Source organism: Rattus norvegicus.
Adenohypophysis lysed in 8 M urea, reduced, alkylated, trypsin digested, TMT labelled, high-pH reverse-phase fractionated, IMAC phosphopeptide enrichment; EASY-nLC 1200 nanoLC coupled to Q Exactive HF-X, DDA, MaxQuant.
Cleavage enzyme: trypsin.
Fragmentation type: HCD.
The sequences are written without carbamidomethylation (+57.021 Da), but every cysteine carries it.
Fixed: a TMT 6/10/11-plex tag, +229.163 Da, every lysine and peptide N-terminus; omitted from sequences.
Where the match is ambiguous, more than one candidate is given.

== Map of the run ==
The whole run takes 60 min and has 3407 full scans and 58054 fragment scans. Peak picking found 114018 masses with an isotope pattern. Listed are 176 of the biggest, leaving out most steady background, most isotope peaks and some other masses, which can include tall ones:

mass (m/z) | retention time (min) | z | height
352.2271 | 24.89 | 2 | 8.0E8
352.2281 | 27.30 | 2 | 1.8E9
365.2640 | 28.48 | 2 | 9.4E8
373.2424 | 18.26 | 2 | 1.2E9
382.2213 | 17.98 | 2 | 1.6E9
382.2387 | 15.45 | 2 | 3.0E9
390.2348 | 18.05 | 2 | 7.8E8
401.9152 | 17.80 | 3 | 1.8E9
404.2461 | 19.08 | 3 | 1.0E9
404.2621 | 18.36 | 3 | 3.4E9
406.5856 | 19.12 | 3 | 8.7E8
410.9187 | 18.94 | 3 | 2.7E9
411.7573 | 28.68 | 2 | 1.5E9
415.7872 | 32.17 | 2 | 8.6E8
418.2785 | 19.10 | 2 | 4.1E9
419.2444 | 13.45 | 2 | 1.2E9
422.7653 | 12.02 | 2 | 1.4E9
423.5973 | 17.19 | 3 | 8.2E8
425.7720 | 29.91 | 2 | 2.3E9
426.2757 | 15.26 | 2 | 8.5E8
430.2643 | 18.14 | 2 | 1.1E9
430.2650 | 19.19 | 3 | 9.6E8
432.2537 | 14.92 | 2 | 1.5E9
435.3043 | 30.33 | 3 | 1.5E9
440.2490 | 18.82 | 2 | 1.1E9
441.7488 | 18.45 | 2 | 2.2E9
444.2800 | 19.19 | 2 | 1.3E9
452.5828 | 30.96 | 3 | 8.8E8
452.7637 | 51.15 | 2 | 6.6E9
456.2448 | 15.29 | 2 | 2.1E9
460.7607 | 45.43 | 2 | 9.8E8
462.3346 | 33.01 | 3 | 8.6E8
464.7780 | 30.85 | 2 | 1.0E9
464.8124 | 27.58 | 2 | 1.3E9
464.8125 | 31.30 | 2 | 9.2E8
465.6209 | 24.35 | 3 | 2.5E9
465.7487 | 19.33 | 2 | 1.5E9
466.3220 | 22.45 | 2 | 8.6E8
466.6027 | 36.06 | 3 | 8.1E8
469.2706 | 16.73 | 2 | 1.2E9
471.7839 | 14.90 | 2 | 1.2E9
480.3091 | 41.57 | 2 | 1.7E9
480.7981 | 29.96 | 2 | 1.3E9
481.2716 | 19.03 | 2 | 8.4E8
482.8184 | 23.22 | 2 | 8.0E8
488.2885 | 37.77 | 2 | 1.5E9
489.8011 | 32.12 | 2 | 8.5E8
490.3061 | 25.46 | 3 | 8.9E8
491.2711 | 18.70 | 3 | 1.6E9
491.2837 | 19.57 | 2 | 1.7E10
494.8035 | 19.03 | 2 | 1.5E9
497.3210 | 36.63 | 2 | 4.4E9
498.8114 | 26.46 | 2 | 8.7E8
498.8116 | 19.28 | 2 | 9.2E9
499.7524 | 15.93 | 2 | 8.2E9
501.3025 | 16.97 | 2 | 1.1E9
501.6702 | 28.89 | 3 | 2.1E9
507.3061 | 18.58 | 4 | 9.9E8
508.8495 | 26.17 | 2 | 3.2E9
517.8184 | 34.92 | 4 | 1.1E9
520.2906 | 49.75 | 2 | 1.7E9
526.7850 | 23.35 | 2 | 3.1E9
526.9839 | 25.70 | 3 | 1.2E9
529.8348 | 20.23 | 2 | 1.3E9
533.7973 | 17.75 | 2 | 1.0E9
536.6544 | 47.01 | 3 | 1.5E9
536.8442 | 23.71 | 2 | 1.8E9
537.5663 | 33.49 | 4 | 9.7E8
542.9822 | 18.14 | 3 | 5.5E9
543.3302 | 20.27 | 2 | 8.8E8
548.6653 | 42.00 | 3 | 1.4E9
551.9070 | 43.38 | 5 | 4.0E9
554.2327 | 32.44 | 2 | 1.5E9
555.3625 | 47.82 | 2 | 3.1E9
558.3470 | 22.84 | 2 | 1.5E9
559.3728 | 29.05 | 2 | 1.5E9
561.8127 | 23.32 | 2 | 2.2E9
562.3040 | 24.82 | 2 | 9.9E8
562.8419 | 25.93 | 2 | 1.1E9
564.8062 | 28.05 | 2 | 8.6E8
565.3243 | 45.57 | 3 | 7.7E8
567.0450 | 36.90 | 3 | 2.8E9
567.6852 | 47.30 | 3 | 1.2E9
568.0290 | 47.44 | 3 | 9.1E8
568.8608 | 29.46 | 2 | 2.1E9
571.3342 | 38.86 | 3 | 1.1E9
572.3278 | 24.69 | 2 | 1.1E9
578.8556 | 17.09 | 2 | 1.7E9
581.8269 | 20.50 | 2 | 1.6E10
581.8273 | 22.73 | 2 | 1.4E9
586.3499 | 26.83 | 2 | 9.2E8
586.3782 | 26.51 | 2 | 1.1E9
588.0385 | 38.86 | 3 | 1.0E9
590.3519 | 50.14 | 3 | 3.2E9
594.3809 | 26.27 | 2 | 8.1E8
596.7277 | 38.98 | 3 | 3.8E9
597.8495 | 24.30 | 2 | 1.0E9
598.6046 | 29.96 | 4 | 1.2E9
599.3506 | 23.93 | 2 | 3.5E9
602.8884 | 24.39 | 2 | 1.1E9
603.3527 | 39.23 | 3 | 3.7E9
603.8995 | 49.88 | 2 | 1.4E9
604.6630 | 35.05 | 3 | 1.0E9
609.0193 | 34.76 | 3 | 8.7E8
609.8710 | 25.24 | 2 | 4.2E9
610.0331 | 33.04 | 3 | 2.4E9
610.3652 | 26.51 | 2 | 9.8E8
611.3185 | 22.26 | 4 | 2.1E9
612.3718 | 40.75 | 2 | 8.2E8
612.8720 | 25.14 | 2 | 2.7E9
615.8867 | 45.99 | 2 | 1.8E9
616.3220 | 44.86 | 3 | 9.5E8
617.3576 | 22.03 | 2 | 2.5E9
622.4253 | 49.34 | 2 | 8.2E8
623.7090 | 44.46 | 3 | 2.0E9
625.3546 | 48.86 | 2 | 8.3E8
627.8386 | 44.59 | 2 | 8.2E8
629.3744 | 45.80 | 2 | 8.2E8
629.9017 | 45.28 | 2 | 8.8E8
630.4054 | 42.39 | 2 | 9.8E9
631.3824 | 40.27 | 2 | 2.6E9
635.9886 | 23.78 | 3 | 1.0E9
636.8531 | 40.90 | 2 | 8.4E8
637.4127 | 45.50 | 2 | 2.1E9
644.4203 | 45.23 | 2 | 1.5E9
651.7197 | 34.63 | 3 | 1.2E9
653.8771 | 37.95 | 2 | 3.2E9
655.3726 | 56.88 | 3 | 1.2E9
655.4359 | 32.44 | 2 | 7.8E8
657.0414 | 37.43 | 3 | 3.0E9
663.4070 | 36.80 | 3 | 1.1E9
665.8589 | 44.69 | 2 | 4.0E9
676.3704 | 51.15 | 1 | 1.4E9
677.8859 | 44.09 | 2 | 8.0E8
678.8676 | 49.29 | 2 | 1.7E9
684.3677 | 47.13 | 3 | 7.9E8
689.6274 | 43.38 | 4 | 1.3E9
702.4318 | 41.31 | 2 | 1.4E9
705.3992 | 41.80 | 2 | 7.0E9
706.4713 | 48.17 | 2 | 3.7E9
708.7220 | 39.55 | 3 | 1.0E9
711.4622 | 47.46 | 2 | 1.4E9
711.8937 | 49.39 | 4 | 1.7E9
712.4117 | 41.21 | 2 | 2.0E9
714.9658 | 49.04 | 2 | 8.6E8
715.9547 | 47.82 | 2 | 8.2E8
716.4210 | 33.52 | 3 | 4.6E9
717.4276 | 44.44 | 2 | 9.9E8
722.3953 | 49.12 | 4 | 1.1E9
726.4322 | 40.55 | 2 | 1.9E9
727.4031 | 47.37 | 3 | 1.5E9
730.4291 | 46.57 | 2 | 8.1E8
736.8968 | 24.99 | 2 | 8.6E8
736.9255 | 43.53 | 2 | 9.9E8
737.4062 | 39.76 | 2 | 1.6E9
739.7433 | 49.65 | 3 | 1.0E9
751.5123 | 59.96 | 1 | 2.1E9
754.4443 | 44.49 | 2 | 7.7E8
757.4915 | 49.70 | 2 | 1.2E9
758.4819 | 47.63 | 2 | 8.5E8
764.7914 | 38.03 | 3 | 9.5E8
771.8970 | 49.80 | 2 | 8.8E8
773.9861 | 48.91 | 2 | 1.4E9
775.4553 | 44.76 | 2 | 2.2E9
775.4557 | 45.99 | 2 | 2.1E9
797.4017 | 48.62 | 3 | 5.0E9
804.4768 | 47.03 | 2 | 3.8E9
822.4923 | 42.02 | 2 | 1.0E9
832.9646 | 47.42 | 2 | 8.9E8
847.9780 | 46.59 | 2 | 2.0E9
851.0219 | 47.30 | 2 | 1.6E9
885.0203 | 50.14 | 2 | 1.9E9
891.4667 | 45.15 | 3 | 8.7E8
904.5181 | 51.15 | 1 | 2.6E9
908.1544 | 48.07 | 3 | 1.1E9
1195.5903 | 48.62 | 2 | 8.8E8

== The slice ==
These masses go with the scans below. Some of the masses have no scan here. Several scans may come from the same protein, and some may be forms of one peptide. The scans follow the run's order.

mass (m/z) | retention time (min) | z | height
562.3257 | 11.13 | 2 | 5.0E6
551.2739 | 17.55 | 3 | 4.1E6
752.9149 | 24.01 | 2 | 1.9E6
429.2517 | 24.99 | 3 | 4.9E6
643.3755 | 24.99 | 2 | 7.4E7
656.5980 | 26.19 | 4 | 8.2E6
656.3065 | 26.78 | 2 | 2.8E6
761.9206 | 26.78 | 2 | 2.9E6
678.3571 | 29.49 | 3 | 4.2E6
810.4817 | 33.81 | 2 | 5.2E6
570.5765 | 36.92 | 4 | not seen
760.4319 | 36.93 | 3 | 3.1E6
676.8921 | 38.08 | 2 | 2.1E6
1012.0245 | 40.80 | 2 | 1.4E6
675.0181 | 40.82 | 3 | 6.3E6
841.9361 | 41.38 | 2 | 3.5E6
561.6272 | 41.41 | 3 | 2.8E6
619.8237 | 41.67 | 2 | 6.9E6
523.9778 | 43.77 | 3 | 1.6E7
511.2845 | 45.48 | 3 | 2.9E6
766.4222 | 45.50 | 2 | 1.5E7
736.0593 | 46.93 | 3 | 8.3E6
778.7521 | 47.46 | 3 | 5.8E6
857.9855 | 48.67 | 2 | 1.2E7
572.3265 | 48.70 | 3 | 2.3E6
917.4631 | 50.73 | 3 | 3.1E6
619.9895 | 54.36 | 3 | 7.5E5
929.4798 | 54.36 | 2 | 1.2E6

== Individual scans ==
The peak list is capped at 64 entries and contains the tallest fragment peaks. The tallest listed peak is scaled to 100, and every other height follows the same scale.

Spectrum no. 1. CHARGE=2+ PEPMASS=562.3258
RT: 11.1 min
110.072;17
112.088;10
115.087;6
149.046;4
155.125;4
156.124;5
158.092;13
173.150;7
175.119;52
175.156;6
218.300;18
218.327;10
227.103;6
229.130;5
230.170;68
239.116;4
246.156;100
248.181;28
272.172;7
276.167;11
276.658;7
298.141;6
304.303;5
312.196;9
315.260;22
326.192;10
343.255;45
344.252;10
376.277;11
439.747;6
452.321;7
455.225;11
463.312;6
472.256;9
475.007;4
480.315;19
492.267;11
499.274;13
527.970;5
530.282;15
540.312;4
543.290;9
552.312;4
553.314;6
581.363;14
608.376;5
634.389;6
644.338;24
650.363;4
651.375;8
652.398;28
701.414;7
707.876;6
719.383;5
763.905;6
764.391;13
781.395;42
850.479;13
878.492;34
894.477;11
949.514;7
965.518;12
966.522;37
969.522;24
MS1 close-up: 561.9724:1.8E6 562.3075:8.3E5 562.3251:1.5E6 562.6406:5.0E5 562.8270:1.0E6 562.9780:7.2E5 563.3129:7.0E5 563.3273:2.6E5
Rank 1: LHTAPEAR
How sure: 0.99
Alternative assignments: n/a
Annotation: y2+ at 246.156, tag ion at 230.170, y1+ at 175.119, b1+ at 343.255, y7+ at 781.395, b6+ at 878.492, b4+ at 652.398, y6+ at 644.338, a1+ at 315.260, b2+ at 480.315, Imm-H at 110.072, b3+ at 581.363, y1-NH3+ at 158.092, y4-NH3+ at 455.225, Imm-R-NH3 at 112.088, y4+ at 472.256, y5+ at 543.290, a2+ at 452.321, b4-H2O+ at 634.389, precursor-H2O++ at 553.314, internal-APE at 298.141, b6++ at 439.747, internal-PE at 227.103, y2-NH3+ at 229.130, internal-HT at 239.116

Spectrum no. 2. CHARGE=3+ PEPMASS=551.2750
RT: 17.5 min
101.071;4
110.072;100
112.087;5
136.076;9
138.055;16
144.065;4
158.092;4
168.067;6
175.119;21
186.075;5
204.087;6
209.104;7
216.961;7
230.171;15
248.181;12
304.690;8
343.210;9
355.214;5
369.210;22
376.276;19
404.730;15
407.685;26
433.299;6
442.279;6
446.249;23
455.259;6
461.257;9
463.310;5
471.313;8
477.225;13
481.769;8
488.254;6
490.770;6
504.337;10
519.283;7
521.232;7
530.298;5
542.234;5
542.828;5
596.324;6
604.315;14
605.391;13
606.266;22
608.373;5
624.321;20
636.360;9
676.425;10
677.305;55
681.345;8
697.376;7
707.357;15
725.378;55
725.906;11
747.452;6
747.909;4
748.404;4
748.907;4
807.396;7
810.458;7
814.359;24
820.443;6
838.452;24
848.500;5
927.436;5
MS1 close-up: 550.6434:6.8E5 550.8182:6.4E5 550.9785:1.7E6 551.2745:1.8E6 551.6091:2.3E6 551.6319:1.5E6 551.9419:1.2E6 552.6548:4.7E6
Rank 1: GSSYTIHAEGNMR
How sure: 0.99
Alternative assignments: n/a
Annotation: Imm-H at 110.072, y6+ at 677.305, y7++ at 407.685, y7+ at 814.359, b6+ at 838.452, y5+ at 606.266, y1+ at 175.119, b4+ at 624.321, tag ion at 230.171, b5-H2O+ at 707.357, y4+ at 477.225, Imm-Y at 136.076, b3+ at 461.257, internal-HA at 209.104, a6+ at 810.458, b6-H2O+ at 820.443, a4+ at 596.324, b7++ at 488.254, Imm-R-NH3 at 112.087, y1-NH3+ at 158.092

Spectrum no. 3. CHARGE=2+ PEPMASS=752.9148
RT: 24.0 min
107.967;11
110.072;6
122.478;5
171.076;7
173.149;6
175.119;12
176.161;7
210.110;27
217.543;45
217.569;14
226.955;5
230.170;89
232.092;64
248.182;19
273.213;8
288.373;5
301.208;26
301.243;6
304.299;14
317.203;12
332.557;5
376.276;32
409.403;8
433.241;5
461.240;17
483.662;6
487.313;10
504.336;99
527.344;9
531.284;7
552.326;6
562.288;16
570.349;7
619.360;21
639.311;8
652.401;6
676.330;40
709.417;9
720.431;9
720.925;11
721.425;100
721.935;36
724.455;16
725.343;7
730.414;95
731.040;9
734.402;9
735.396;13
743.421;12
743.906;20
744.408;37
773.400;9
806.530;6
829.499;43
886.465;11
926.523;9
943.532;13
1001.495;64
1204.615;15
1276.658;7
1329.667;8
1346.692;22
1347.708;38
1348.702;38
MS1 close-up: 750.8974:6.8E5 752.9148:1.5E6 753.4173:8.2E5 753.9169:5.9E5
Rank 1: ACTNPIDQK
How sure: 0.99
Alternative assignments: n/a
Annotation: y2+ at 504.336, tag ion at 230.170, b7+ at 1001.495, y5+ at 829.499, b4+ at 676.330, precursor-NH3++ at 744.408, y1+ at 376.276, b1+ at 301.208, y3+ at 619.360, precursor-H2O++ at 743.906, b2+ at 461.240, b3+ at 562.288, y8+ at 1204.615, y6+ at 943.532, b6+ at 886.465, y2-NH3+ at 487.313, y6-NH3+ at 926.523, a1+ at 273.213, a2+ at 433.241

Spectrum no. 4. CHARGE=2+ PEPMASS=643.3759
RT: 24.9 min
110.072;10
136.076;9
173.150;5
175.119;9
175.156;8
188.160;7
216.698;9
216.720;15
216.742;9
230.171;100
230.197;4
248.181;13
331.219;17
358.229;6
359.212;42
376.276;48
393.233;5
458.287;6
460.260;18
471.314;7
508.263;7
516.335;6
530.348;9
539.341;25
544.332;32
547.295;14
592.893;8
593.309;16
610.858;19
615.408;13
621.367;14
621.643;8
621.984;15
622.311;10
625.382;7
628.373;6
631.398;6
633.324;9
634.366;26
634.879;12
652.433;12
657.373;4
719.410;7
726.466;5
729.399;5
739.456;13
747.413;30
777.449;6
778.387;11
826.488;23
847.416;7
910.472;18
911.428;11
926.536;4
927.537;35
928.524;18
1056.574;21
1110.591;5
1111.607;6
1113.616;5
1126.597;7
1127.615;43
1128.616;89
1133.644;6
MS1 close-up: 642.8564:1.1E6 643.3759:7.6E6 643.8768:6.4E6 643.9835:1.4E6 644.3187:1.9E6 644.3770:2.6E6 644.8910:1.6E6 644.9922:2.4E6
Rank 1: ETSSLYK
How sure: 0.99
Alternative assignments: n/a
Annotation: tag ion at 230.171, y1+ at 376.276, b1+ at 359.212, y6+ at 927.537, b5+ at 747.413, precursor-H2O++ at 634.366, y2+ at 539.341, y5+ at 826.488, b2+ at 460.260, b6+ at 910.472, a1+ at 331.219, b3+ at 547.295, y4+ at 739.456, y3+ at 652.433, Imm-Y at 136.076, a5+ at 719.410, b5-H2O+ at 729.399

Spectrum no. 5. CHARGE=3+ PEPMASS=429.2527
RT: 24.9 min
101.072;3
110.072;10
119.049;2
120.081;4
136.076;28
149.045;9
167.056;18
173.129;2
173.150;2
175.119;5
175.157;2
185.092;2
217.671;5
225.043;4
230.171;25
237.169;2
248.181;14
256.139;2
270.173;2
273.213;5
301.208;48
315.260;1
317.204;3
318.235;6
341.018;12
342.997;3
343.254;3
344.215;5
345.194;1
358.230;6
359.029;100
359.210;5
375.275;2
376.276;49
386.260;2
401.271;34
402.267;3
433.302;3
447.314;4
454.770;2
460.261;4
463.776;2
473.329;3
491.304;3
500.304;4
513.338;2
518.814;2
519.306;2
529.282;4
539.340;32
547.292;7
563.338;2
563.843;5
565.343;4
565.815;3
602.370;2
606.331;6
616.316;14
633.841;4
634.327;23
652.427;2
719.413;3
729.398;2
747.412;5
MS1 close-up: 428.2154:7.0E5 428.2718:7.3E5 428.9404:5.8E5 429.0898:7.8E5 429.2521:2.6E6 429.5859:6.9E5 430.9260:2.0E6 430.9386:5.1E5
Same neutral mass as scan 4, at another charge and at about the same time. Shared peaks include that scan's b1+, b2+, b3+, b5+, y1+, y2+ and y3+.
Rank 1: ETSSLYK
How sure: 0.95
Alternative assignments: n/a
Annotation: y1+ at 376.276, y2+ at 539.340, Imm-Y at 136.076, tag ion at 230.171, b4+ at 634.327, b4-H2O+ at 616.316, b3+ at 547.292, a4+ at 606.331, b1+ at 359.210, b5+ at 747.412, b2+ at 460.261, b3-H2O+ at 529.282, a5+ at 719.413, b5-H2O+ at 729.398, y2++ at 270.173, y3+ at 652.427

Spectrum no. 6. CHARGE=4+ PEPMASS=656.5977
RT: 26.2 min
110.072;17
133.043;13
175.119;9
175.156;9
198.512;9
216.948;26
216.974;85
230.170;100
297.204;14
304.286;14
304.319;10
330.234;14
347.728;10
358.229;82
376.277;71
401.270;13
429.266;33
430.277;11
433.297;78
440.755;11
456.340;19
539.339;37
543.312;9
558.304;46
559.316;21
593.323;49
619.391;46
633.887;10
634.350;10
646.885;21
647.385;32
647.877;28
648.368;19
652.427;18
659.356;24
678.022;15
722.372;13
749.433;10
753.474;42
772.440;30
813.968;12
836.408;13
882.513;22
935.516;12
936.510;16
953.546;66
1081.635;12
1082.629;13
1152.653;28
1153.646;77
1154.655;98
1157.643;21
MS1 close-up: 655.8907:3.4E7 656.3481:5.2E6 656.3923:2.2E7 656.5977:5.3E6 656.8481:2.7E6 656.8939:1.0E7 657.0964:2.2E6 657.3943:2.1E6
Rank 1: unassigned

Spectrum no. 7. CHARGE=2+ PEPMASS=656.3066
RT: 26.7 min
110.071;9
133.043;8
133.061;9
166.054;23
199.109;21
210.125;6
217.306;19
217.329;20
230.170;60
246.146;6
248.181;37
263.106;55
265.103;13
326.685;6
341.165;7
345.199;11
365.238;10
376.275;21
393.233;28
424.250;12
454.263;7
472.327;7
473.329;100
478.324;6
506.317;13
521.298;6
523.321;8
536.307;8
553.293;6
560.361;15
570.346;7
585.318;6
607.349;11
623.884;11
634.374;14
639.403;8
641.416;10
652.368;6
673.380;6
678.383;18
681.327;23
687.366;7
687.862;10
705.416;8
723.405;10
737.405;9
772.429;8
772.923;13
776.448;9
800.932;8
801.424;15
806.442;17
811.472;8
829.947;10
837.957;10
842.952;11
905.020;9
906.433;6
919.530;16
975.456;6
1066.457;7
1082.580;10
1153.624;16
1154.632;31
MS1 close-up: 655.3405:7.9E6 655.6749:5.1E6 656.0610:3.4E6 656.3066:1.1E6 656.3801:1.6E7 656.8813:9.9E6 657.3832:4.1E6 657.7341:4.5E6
Rank 1: YQCPAGCLN
How sure: 0.70
Alternative assignments: something else - 0.30
Annotation: tag ion at 230.170, b1+ at 393.233, b3+ at 681.327, a1+ at 365.238, y1+ at 133.061, Imm-C(cam) at 133.043, b7+ at 1066.457, b6+ at 906.433, b2+ at 521.298, y2+ at 246.146

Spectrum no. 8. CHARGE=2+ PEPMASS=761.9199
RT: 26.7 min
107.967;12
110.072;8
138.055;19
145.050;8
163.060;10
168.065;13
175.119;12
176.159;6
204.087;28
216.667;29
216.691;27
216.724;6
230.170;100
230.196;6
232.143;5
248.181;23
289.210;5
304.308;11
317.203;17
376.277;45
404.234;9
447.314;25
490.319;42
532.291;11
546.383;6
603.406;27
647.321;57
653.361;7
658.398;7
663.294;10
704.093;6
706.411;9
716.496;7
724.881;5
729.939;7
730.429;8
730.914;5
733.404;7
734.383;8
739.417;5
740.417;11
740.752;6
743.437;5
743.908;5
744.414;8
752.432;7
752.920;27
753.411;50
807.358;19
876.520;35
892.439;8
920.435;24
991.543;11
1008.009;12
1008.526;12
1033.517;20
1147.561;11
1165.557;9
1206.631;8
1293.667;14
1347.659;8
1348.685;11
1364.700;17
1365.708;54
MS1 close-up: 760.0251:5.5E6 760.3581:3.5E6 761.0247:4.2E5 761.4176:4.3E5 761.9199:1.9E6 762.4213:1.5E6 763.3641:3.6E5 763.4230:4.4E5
Rank 1: SSQDCIINK
How sure: 0.99
Alternative assignments: n/a
Annotation: tag ion at 230.170, b4+ at 647.321, precursor-NH3++ at 753.411, y1+ at 376.277, y2+ at 490.319, y5+ at 876.520, precursor-H2O++ at 752.920, y3+ at 603.406, b6+ at 920.435, b7+ at 1033.517, b5+ at 807.358, b1+ at 317.203, b8+ at 1147.561, y6+ at 991.543, b3+ at 532.291, b2+ at 404.234, y8+ at 1206.631, a6+ at 892.439, y4+ at 716.496, a1+ at 289.210

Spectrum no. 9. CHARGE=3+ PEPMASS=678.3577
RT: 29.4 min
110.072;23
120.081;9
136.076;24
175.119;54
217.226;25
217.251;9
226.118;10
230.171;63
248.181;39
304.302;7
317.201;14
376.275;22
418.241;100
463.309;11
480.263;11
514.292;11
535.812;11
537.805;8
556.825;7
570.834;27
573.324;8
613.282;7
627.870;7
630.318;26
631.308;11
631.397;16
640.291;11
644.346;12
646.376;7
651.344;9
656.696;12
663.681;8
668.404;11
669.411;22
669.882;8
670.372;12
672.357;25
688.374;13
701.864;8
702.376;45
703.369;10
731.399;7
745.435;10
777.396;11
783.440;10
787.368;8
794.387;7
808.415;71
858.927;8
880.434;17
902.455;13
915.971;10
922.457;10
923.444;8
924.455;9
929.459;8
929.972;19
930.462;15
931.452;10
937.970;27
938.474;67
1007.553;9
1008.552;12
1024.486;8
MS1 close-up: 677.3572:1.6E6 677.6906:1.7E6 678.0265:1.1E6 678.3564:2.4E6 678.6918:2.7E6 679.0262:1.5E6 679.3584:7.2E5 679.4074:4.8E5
Rank 1: SYCFTASKPDGSVR
How sure: 0.99
Alternative assignments: n/a
Annotation: y4+ at 418.241, b10++ at 808.415, tag ion at 230.171, y1+ at 175.119, b8++ at 702.376, y6+ at 630.318, precursor-H2O+++ at 672.357, Imm-Y at 136.076, b13++ at 929.972, b12++ at 880.434, b1+ at 317.201, y11-H2O++ at 688.374, b3+ at 640.291, y12++ at 777.396, b2+ at 480.263, Imm-F at 120.081, y8++ at 537.805, y9++ at 573.324, b4+ at 787.368, y13++ at 858.927, y6-NH3+ at 613.282

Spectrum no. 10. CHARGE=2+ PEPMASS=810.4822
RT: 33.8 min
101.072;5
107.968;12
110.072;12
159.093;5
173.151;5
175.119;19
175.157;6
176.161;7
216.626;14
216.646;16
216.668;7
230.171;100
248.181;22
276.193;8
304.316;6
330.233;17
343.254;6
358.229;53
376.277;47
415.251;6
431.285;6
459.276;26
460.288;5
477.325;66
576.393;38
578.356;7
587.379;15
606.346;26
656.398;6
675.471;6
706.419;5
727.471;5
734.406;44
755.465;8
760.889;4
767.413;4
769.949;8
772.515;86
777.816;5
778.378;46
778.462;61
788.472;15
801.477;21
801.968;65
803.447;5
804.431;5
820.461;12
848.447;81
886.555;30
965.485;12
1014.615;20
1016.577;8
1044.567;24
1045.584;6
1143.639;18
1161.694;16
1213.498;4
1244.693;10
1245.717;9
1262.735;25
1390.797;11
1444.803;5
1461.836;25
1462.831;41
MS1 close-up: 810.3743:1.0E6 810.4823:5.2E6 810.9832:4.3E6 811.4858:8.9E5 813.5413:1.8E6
Rank 1: QTFQNPVVTK
How sure: 0.99
Alternative assignments: n/a
Annotation: tag ion at 230.171, y5+ at 772.515, b5+ at 848.447, y2+ at 477.325, precursor-NH3++ at 801.968, b1+ at 358.229, y1+ at 376.277, b4+ at 734.406, y3+ at 576.393, y6+ at 886.555, b2+ at 459.276, b3+ at 606.346, y9+ at 1262.735, b7+ at 1044.567, precursor-H2O++ at 801.477, y7+ at 1014.615, b8+ at 1143.639, a1+ at 330.233, y8+ at 1161.694, b9+ at 1244.693, y9-NH3+ at 1245.717, a7+ at 1016.577, a3+ at 578.356, a2+ at 431.285, Imm-Q at 101.072

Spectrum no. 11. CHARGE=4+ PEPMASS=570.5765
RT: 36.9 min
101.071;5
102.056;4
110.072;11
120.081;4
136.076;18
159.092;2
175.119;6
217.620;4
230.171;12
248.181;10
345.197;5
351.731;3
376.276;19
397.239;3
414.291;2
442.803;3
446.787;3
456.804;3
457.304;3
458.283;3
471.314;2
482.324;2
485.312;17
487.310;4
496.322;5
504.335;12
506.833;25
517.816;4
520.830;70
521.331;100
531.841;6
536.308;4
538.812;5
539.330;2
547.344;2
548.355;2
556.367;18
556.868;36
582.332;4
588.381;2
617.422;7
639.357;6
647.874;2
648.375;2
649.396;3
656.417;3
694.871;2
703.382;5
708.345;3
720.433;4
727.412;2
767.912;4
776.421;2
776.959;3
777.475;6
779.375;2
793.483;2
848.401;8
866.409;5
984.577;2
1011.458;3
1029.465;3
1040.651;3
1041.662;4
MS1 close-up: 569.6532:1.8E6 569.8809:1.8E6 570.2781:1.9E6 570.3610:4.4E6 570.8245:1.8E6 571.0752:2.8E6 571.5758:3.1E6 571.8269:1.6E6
Rank 1: AIIEHLQENQEQLQK
How sure: 0.99
Alternative assignments: n/a
Annotation: y1+ at 376.276, tag ion at 230.171, y2+ at 504.335, Imm-H at 110.072, y3+ at 617.422, b9++ at 639.357, b10++ at 703.382, Imm-Q at 101.071, b8++ at 582.332, y2-NH3+ at 487.310, Imm-E at 102.056, b11++ at 767.912, b7++ at 517.816, b4+ at 656.417, b5++ at 397.239, b5+ at 793.483, b10-NH3++ at 694.871, y6-H2O+ at 984.577, b2+ at 414.291

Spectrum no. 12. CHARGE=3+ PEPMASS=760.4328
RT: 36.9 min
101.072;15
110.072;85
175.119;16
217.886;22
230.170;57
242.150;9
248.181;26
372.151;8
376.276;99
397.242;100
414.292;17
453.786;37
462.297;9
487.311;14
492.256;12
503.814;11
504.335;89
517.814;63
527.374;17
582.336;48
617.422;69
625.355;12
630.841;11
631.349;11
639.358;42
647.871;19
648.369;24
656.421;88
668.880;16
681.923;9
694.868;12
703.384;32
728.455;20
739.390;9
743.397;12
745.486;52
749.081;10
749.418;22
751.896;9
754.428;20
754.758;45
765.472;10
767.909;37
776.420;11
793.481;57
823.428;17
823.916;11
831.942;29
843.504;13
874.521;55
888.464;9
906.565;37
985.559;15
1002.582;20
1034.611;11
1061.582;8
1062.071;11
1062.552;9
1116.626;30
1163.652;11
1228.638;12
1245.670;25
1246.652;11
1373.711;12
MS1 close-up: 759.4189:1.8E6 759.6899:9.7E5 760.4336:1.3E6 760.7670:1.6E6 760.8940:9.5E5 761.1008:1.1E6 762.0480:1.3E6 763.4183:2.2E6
Same neutral mass as scan 11, at another charge and at about the same time. Shared peaks include scan 11's b7++, b8++, b9++, b10++, b11++, y1+, y2+ and y3+.
Rank 1: AIIEHLQENQEQLQK
How sure: 0.99
Alternative assignments: n/a
Annotation: b5++ at 397.242, y1+ at 376.276, y2+ at 504.335, b4+ at 656.421, Imm-H at 110.072, y3+ at 617.422, b7++ at 517.814, b5+ at 793.481, tag ion at 230.170, y5+ at 874.521, y4+ at 745.486, b8++ at 582.336, precursor-NH3+++ at 754.758, b9++ at 639.358, b11++ at 767.909, b6+ at 906.565, b6++ at 453.786, b10++ at 703.384, y7+ at 1116.626, b12++ at 831.942, y8+ at 1245.670, y4-NH3+ at 728.455, precursor-H2O+++ at 754.428, y6+ at 1002.582, b3+ at 527.374, b12-NH3++ at 823.428, b2+ at 414.292, Imm-Q at 101.072, y6-NH3+ at 985.559, y2-NH3+ at 487.311, b10-NH3++ at 694.868, y9+ at 1373.711, y8-NH3+ at 1228.638, b8+ at 1163.652, b9-NH3++ at 630.841, b7+ at 1034.611, internal-LQ at 242.150, internal-QEN at 372.151

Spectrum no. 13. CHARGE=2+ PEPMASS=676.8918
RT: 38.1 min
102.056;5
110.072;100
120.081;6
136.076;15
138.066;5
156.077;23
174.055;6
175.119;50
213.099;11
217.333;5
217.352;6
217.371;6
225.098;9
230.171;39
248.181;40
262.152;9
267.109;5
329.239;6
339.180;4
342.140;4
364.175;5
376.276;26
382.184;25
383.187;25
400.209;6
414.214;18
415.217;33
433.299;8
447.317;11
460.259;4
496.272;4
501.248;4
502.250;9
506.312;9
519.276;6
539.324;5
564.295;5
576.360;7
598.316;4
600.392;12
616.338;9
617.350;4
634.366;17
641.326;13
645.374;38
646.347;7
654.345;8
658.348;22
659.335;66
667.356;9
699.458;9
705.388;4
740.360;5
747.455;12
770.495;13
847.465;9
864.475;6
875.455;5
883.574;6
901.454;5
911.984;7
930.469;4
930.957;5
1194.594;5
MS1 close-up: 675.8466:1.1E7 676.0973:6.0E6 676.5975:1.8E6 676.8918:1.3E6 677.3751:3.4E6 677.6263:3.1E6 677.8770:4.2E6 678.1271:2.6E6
Rank 1: VTAVVALQEGH
How sure: 0.90
Alternative assignments: n/a
Annotation: Imm-H at 110.072, tag ion at 230.171, y1+ at 156.077, b6+ at 770.495, b4+ at 600.392, y2+ at 213.099, b5+ at 699.458, b7+ at 883.574, b1+ at 329.239, y1-H2O+ at 138.066, Imm-E at 102.056, y3+ at 342.140

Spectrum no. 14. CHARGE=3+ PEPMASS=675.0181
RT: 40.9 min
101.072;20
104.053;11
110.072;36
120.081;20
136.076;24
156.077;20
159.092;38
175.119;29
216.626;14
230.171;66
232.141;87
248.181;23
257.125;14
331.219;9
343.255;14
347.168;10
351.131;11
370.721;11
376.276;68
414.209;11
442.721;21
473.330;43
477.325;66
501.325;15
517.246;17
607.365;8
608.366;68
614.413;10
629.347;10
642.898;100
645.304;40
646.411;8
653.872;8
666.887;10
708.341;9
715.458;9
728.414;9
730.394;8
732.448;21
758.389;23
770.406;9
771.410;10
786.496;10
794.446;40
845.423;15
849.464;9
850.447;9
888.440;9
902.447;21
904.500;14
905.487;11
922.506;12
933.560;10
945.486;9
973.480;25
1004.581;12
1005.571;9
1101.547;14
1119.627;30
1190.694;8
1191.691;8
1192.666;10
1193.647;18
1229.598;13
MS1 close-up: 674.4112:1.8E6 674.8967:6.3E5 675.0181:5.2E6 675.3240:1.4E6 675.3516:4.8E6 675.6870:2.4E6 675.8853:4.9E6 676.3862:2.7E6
Rank 1: GDDQLSGAQQWMTK
How sure: 0.99
Alternative assignments: n/a
Annotation: y1+ at 376.276, y3+ at 608.366, y2+ at 477.325, tag ion at 230.171, b4+ at 645.304, y4+ at 794.446, Imm-W at 159.092, b8+ at 973.480, b5+ at 758.389, b7+ at 902.447, Imm-Q at 101.072, b3+ at 517.246, b6+ at 845.423, y5-H2O+ at 904.500, internal-GAQ at 257.125, b9+ at 1101.547, b10+ at 1229.598, y5+ at 922.506, Imm-M at 104.053, a8+ at 945.486, a5+ at 730.394

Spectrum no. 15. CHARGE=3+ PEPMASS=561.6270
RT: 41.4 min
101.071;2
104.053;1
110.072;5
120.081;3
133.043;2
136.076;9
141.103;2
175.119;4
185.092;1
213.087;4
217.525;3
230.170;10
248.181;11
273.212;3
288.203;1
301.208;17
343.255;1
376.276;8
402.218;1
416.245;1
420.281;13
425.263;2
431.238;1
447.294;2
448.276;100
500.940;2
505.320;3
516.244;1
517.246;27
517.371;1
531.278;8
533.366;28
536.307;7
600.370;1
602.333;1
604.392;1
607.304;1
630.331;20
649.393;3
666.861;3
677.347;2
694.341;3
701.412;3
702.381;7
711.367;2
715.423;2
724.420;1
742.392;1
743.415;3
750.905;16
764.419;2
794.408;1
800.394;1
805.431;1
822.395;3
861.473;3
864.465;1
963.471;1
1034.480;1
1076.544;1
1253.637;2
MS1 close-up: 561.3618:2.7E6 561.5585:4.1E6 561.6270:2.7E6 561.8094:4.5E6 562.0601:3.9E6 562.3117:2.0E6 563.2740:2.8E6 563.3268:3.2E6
Rank 1: WDYQPDICK
How sure: 0.90
Alternative assignments: n/a
Annotation: tag ion at 230.170, Imm-Y at 136.076, b2+ at 531.278, y1+ at 376.276, y2+ at 536.307, b3+ at 694.341, b4+ at 822.395, y3+ at 649.393, y5+ at 861.473, Imm-Q at 101.071, y4+ at 764.419, Imm-C(cam) at 133.043, y5++ at 431.238, b6+ at 1034.480, a4+ at 794.408, b1+ at 416.245

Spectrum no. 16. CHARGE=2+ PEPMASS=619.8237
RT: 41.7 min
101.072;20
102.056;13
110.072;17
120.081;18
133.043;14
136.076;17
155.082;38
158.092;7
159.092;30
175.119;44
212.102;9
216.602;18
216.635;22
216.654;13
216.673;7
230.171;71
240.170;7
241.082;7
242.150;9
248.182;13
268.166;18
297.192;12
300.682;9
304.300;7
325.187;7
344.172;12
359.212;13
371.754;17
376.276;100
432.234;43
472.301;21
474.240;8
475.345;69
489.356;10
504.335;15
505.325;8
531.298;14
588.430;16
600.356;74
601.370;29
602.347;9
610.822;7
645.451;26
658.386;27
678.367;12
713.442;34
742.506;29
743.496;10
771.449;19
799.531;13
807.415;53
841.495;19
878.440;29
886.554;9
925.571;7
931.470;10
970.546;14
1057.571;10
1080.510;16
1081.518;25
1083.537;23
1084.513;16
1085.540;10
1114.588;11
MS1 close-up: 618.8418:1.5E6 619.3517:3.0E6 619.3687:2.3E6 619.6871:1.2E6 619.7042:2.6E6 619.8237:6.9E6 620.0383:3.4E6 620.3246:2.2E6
Rank 1: SDVFEAWR
How sure: 0.99
Alternative assignments: n/a
Annotation: tag ion at 230.171, b5+ at 807.415, y1+ at 175.119, b2+ at 432.234, Imm-W at 159.092, b6+ at 878.440, Imm-F at 120.081, b3+ at 531.298, Imm-E at 102.056, b4+ at 678.367, y2-NH3+ at 344.172, precursor-H2O++ at 610.822, y1-NH3+ at 158.092

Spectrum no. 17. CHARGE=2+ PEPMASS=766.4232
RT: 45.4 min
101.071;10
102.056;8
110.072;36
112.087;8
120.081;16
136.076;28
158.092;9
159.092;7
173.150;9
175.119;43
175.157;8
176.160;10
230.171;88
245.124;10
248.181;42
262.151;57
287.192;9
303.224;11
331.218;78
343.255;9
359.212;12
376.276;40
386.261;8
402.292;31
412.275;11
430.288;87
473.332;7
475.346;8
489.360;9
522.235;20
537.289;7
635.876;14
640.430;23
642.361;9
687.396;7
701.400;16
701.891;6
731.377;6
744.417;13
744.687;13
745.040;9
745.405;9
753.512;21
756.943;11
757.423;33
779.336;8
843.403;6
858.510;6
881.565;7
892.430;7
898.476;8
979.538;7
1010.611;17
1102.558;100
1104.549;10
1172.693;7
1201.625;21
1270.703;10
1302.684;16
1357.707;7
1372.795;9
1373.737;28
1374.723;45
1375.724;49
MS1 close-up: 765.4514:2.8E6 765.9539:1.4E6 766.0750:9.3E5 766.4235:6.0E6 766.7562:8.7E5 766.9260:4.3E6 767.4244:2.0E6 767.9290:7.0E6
Rank 1: TVPLIQEMESR
How sure: 0.99
Alternative assignments: n/a
Annotation: y9+ at 1102.558, tag ion at 230.171, b2+ at 430.288, b1+ at 331.218, y2+ at 262.151, y1+ at 175.119, precursor-H2O++ at 757.423, a2+ at 402.292, b4+ at 640.430, b5+ at 753.512, y10+ at 1201.625, y4+ at 522.235, b7+ at 1010.611, a1+ at 303.224, b2-H2O+ at 412.275, b9+ at 1270.703, y2-NH3+ at 245.124, Imm-Q at 101.071, y1-NH3+ at 158.092, y6+ at 779.336, Imm-R-NH3 at 112.087, Imm-E at 102.056, b6+ at 881.565

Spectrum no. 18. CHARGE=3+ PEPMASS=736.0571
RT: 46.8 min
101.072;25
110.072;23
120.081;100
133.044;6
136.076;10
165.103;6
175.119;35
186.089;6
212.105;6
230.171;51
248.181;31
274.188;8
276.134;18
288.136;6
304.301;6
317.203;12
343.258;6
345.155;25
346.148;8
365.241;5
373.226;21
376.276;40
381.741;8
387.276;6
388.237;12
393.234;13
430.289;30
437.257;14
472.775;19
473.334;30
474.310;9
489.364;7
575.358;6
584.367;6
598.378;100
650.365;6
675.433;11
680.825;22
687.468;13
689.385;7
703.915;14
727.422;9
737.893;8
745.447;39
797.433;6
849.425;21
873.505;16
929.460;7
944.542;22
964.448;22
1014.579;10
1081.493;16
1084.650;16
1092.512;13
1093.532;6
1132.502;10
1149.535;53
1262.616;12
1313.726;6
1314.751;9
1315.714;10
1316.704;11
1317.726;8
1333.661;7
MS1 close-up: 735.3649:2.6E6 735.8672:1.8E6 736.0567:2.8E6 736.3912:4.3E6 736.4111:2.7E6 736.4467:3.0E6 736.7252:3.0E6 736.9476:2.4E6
Rank 1: SIPAFQALGQDCNTSLVR
How sure: 0.99
Alternative assignments: n/a
Annotation: Imm-F at 120.081, b4+ at 598.378, y10+ at 1149.535, tag ion at 230.171, b5+ at 745.447, y1+ at 175.119, b2+ at 430.289, Imm-Q at 101.072, y8+ at 964.448, b7+ at 944.542, y7+ at 849.425, internal-FQ at 276.134, b6+ at 873.505, y9+ at 1092.512, y11+ at 1262.616, b1+ at 317.203, y10-NH3+ at 1132.502, y4+ at 474.310, y2+ at 274.188, y12+ at 1333.661, internal-GQ at 186.089, y3+ at 387.276, y5+ at 575.358, Imm-C(cam) at 133.044

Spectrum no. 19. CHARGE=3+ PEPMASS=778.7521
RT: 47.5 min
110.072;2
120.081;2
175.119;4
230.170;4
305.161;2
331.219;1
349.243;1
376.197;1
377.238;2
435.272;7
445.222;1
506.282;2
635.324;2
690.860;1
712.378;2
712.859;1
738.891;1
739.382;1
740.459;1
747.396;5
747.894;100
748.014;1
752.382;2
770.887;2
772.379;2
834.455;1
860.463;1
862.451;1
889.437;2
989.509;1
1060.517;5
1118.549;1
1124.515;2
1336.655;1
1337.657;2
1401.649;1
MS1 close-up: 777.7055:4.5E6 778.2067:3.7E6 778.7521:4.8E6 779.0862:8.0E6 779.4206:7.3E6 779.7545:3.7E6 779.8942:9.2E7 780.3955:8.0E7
Rank 1: TPVVNFMTQVVHCDTK
How sure: 0.90
Alternative assignments: n/a
Annotation: tag ion at 230.170, Imm-F at 120.081, y5+ at 889.437, y4+ at 752.382, Imm-H at 110.072, y5++ at 445.222, b1+ at 331.219, b5+ at 740.459

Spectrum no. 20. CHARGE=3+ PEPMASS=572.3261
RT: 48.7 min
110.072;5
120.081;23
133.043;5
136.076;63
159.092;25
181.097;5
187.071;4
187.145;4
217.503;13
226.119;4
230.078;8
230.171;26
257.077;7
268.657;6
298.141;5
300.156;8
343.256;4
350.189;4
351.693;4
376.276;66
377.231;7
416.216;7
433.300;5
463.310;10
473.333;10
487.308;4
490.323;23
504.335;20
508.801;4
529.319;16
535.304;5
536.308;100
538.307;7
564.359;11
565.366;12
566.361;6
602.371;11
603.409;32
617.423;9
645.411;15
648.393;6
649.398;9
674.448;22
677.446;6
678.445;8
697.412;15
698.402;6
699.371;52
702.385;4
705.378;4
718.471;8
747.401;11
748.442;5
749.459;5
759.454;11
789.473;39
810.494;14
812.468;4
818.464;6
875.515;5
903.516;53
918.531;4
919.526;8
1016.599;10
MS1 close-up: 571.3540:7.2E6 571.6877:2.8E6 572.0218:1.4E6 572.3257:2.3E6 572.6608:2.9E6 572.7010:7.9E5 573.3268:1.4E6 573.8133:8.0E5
Rank 1: FLLADNLYCK
How sure: 0.99
Alternative assignments: n/a
Annotation: y2+ at 536.308, y1+ at 376.276, Imm-Y at 136.076, b6+ at 903.516, y3+ at 699.371, b5+ at 789.473, b3+ at 603.409, tag ion at 230.171, b2+ at 490.323, Imm-F at 120.081, b4+ at 674.448, b7+ at 1016.599, internal-LAD at 300.156, internal-DN at 230.078, y2++ at 268.657, a6+ at 875.515, Imm-C(cam) at 133.043, y3++ at 350.189, internal-AD at 187.071

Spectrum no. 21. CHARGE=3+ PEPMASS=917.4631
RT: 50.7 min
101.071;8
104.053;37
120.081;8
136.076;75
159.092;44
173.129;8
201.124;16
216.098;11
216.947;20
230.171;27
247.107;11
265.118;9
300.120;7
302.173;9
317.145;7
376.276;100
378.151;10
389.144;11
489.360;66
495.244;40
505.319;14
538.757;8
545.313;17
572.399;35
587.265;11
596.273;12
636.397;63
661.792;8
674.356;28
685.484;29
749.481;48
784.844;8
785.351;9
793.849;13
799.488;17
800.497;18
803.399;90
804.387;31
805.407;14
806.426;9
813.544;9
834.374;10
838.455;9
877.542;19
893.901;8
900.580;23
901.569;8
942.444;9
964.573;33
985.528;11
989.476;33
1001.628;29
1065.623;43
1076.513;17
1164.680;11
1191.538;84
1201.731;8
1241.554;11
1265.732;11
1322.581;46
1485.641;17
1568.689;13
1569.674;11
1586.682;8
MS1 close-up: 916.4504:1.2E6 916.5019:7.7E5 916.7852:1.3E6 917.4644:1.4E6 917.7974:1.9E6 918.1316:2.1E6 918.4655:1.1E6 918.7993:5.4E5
Rank 1: SEVEEWSDMYTVTSQLM[Oxidation]LK
How sure: 0.99
Alternative assignments: n/a
Annotation: y1+ at 376.276, b5+ at 803.399, b8+ at 1191.538, Imm-Y at 136.076, y2+ at 489.360, y3+ at 636.397, y4+ at 749.481, b9+ at 1322.581, Imm-W at 159.092, y7+ at 1065.623, Imm-M at 104.053, y3-CH4SO+ at 572.399, y6+ at 964.573, b6+ at 989.476, y4-CH4SO+ at 685.484, b4+ at 674.356, tag ion at 230.171, y5+ at 877.542, b7+ at 1076.513, b10+ at 1485.641, b3+ at 545.313, internal-TV at 201.124, b11-H2O+ at 1568.689, y8+ at 1164.680, y9+ at 1265.732, internal-SQ at 216.098, internal-YT-H2O at 247.107, internal-WSD at 389.144, y5-CH4SO+ at 813.544, internal-YT at 265.118, internal-TVT at 302.173, Imm-Q at 101.071, b11+ at 1586.682, internal-TV-CO at 173.129, y9-CH4SO+ at 1201.731, internal-TSQ at 317.145

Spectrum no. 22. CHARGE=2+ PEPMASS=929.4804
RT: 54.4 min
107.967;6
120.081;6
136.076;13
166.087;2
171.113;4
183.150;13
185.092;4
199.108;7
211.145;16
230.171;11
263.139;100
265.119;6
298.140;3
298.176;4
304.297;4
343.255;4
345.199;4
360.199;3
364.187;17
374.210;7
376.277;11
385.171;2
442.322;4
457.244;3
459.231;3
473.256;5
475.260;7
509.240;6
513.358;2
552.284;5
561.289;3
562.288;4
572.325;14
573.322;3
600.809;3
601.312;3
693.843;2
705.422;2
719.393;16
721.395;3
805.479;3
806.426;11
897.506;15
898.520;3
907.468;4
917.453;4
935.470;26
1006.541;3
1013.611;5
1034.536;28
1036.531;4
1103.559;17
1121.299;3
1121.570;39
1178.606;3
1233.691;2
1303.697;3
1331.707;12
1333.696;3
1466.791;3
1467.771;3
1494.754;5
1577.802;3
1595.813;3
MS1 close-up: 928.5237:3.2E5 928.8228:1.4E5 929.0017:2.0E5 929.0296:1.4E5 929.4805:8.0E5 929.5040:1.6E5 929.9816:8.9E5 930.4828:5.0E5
Rank 1: DQVFSEVSPLYTPF
How sure: 0.99
Alternative assignments: n/a
Annotation: y2+ at 263.139, b8+ at 1121.570, b7+ at 1034.536, b6+ at 935.470, b8-H2O+ at 1103.559, y3+ at 364.187, b4+ at 719.393, internal-PL at 211.145, b3+ at 572.325, Imm-Y at 136.076, internal-PL-CO at 183.150, b10+ at 1331.707, b5+ at 806.426, tag ion at 230.171, internal-TP at 199.108, internal-PLY at 374.210, y4-H2O+ at 509.240, internal-YT at 265.119, Imm-F at 120.081, b2+ at 473.256, a6+ at 907.468, internal-SPL at 298.176, b6-H2O+ at 917.453, internal-SP at 185.092, b1+ at 345.199, internal-TP-CO at 171.113, b12+ at 1595.813, a7+ at 1006.541, b12-H2O+ at 1577.802, y1+ at 166.087

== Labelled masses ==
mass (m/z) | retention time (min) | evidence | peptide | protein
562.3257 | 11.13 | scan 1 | LHTAPEAR | Acsf3
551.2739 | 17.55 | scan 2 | GSSYTIHAEGNMR | Acsf3
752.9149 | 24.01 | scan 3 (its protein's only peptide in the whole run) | ACTNPIDQK | Gtf3c5 (rests on one peptide)
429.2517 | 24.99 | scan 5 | ETSSLYK | Nipsnap2
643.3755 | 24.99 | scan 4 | ETSSLYK | Nipsnap2
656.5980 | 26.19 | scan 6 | unknown | -
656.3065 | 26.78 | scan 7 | YQCPAGCLN (uncertain) | Crispld2, if the peptide is right
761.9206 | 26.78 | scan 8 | SSQDCIINK | Nr2c2
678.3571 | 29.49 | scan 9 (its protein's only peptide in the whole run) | SYCFTASKPDGSVR | Alg8 (rests on one peptide)
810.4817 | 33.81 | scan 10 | QTFQNPVVTK | Rnf113a2
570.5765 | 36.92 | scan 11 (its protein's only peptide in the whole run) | AIIEHLQENQEQLQK | Pcnt (rests on one peptide)
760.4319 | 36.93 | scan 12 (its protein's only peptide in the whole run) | AIIEHLQENQEQLQK | Pcnt (rests on one peptide)
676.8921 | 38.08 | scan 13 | VTAVVALQEGH | Acsf3
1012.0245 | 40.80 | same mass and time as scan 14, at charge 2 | GDDQLSGAQQWMTK | Prcc
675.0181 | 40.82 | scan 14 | GDDQLSGAQQWMTK | Prcc
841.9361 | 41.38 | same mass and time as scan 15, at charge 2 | WDYQPDICK | Rnf113a2
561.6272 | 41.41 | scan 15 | WDYQPDICK | Rnf113a2
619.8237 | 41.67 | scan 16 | SDVFEAWR | Naglu
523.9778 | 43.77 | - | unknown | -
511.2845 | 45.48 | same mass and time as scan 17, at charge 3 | TVPLIQEMESR | Nipsnap2
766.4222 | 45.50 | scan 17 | TVPLIQEMESR | Nipsnap2
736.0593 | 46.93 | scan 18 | SIPAFQALGQDCNTSLVR | Nr2c2
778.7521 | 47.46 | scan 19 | TPVVNFMTQVVHCDTK | Crispld2
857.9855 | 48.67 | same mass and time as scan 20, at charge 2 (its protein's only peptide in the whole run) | FLLADNLYCK | Vbp1 (rests on one peptide)
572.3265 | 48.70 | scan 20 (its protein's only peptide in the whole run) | FLLADNLYCK | Vbp1 (rests on one peptide)
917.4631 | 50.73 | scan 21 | SEVEEWSDMYTVTSQLM[Oxidation]LK | Cadm1
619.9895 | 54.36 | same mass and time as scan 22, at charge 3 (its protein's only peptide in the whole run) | DQVFSEVSPLYTPF | Tbck (rests on one peptide)
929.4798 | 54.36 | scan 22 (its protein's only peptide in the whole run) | DQVFSEVSPLYTPF | Tbck (rests on one peptide)

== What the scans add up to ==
- Scans 1, 2 and 13: 3 peptides of Acyl-CoA synthetase family member 3 (Acsf3, D3ZUX7). These scans cover residues 115-122, 479-491 and 597-607 of its 666 residues.
- Scans 4, 5 and 17: 2 peptides of Glioblastoma amplified sequence (Nipsnap2, Q5RK08). These scans cover residues 64-70 and 260-270 of its 281 residues.
- Scans 8 and 18: 2 peptides of Nuclear receptor subfamily 2 group C member 2 (Nr2c2, P55094). These scans cover residues 155-163 and 403-420 of its 596 residues.
- Scans 10 and 15: 2 peptides of Zinc finger protein 183 (Rnf113a2, A0A8I5ZN54). These scans cover residues 195-203 and 267-276 of its 337 residues.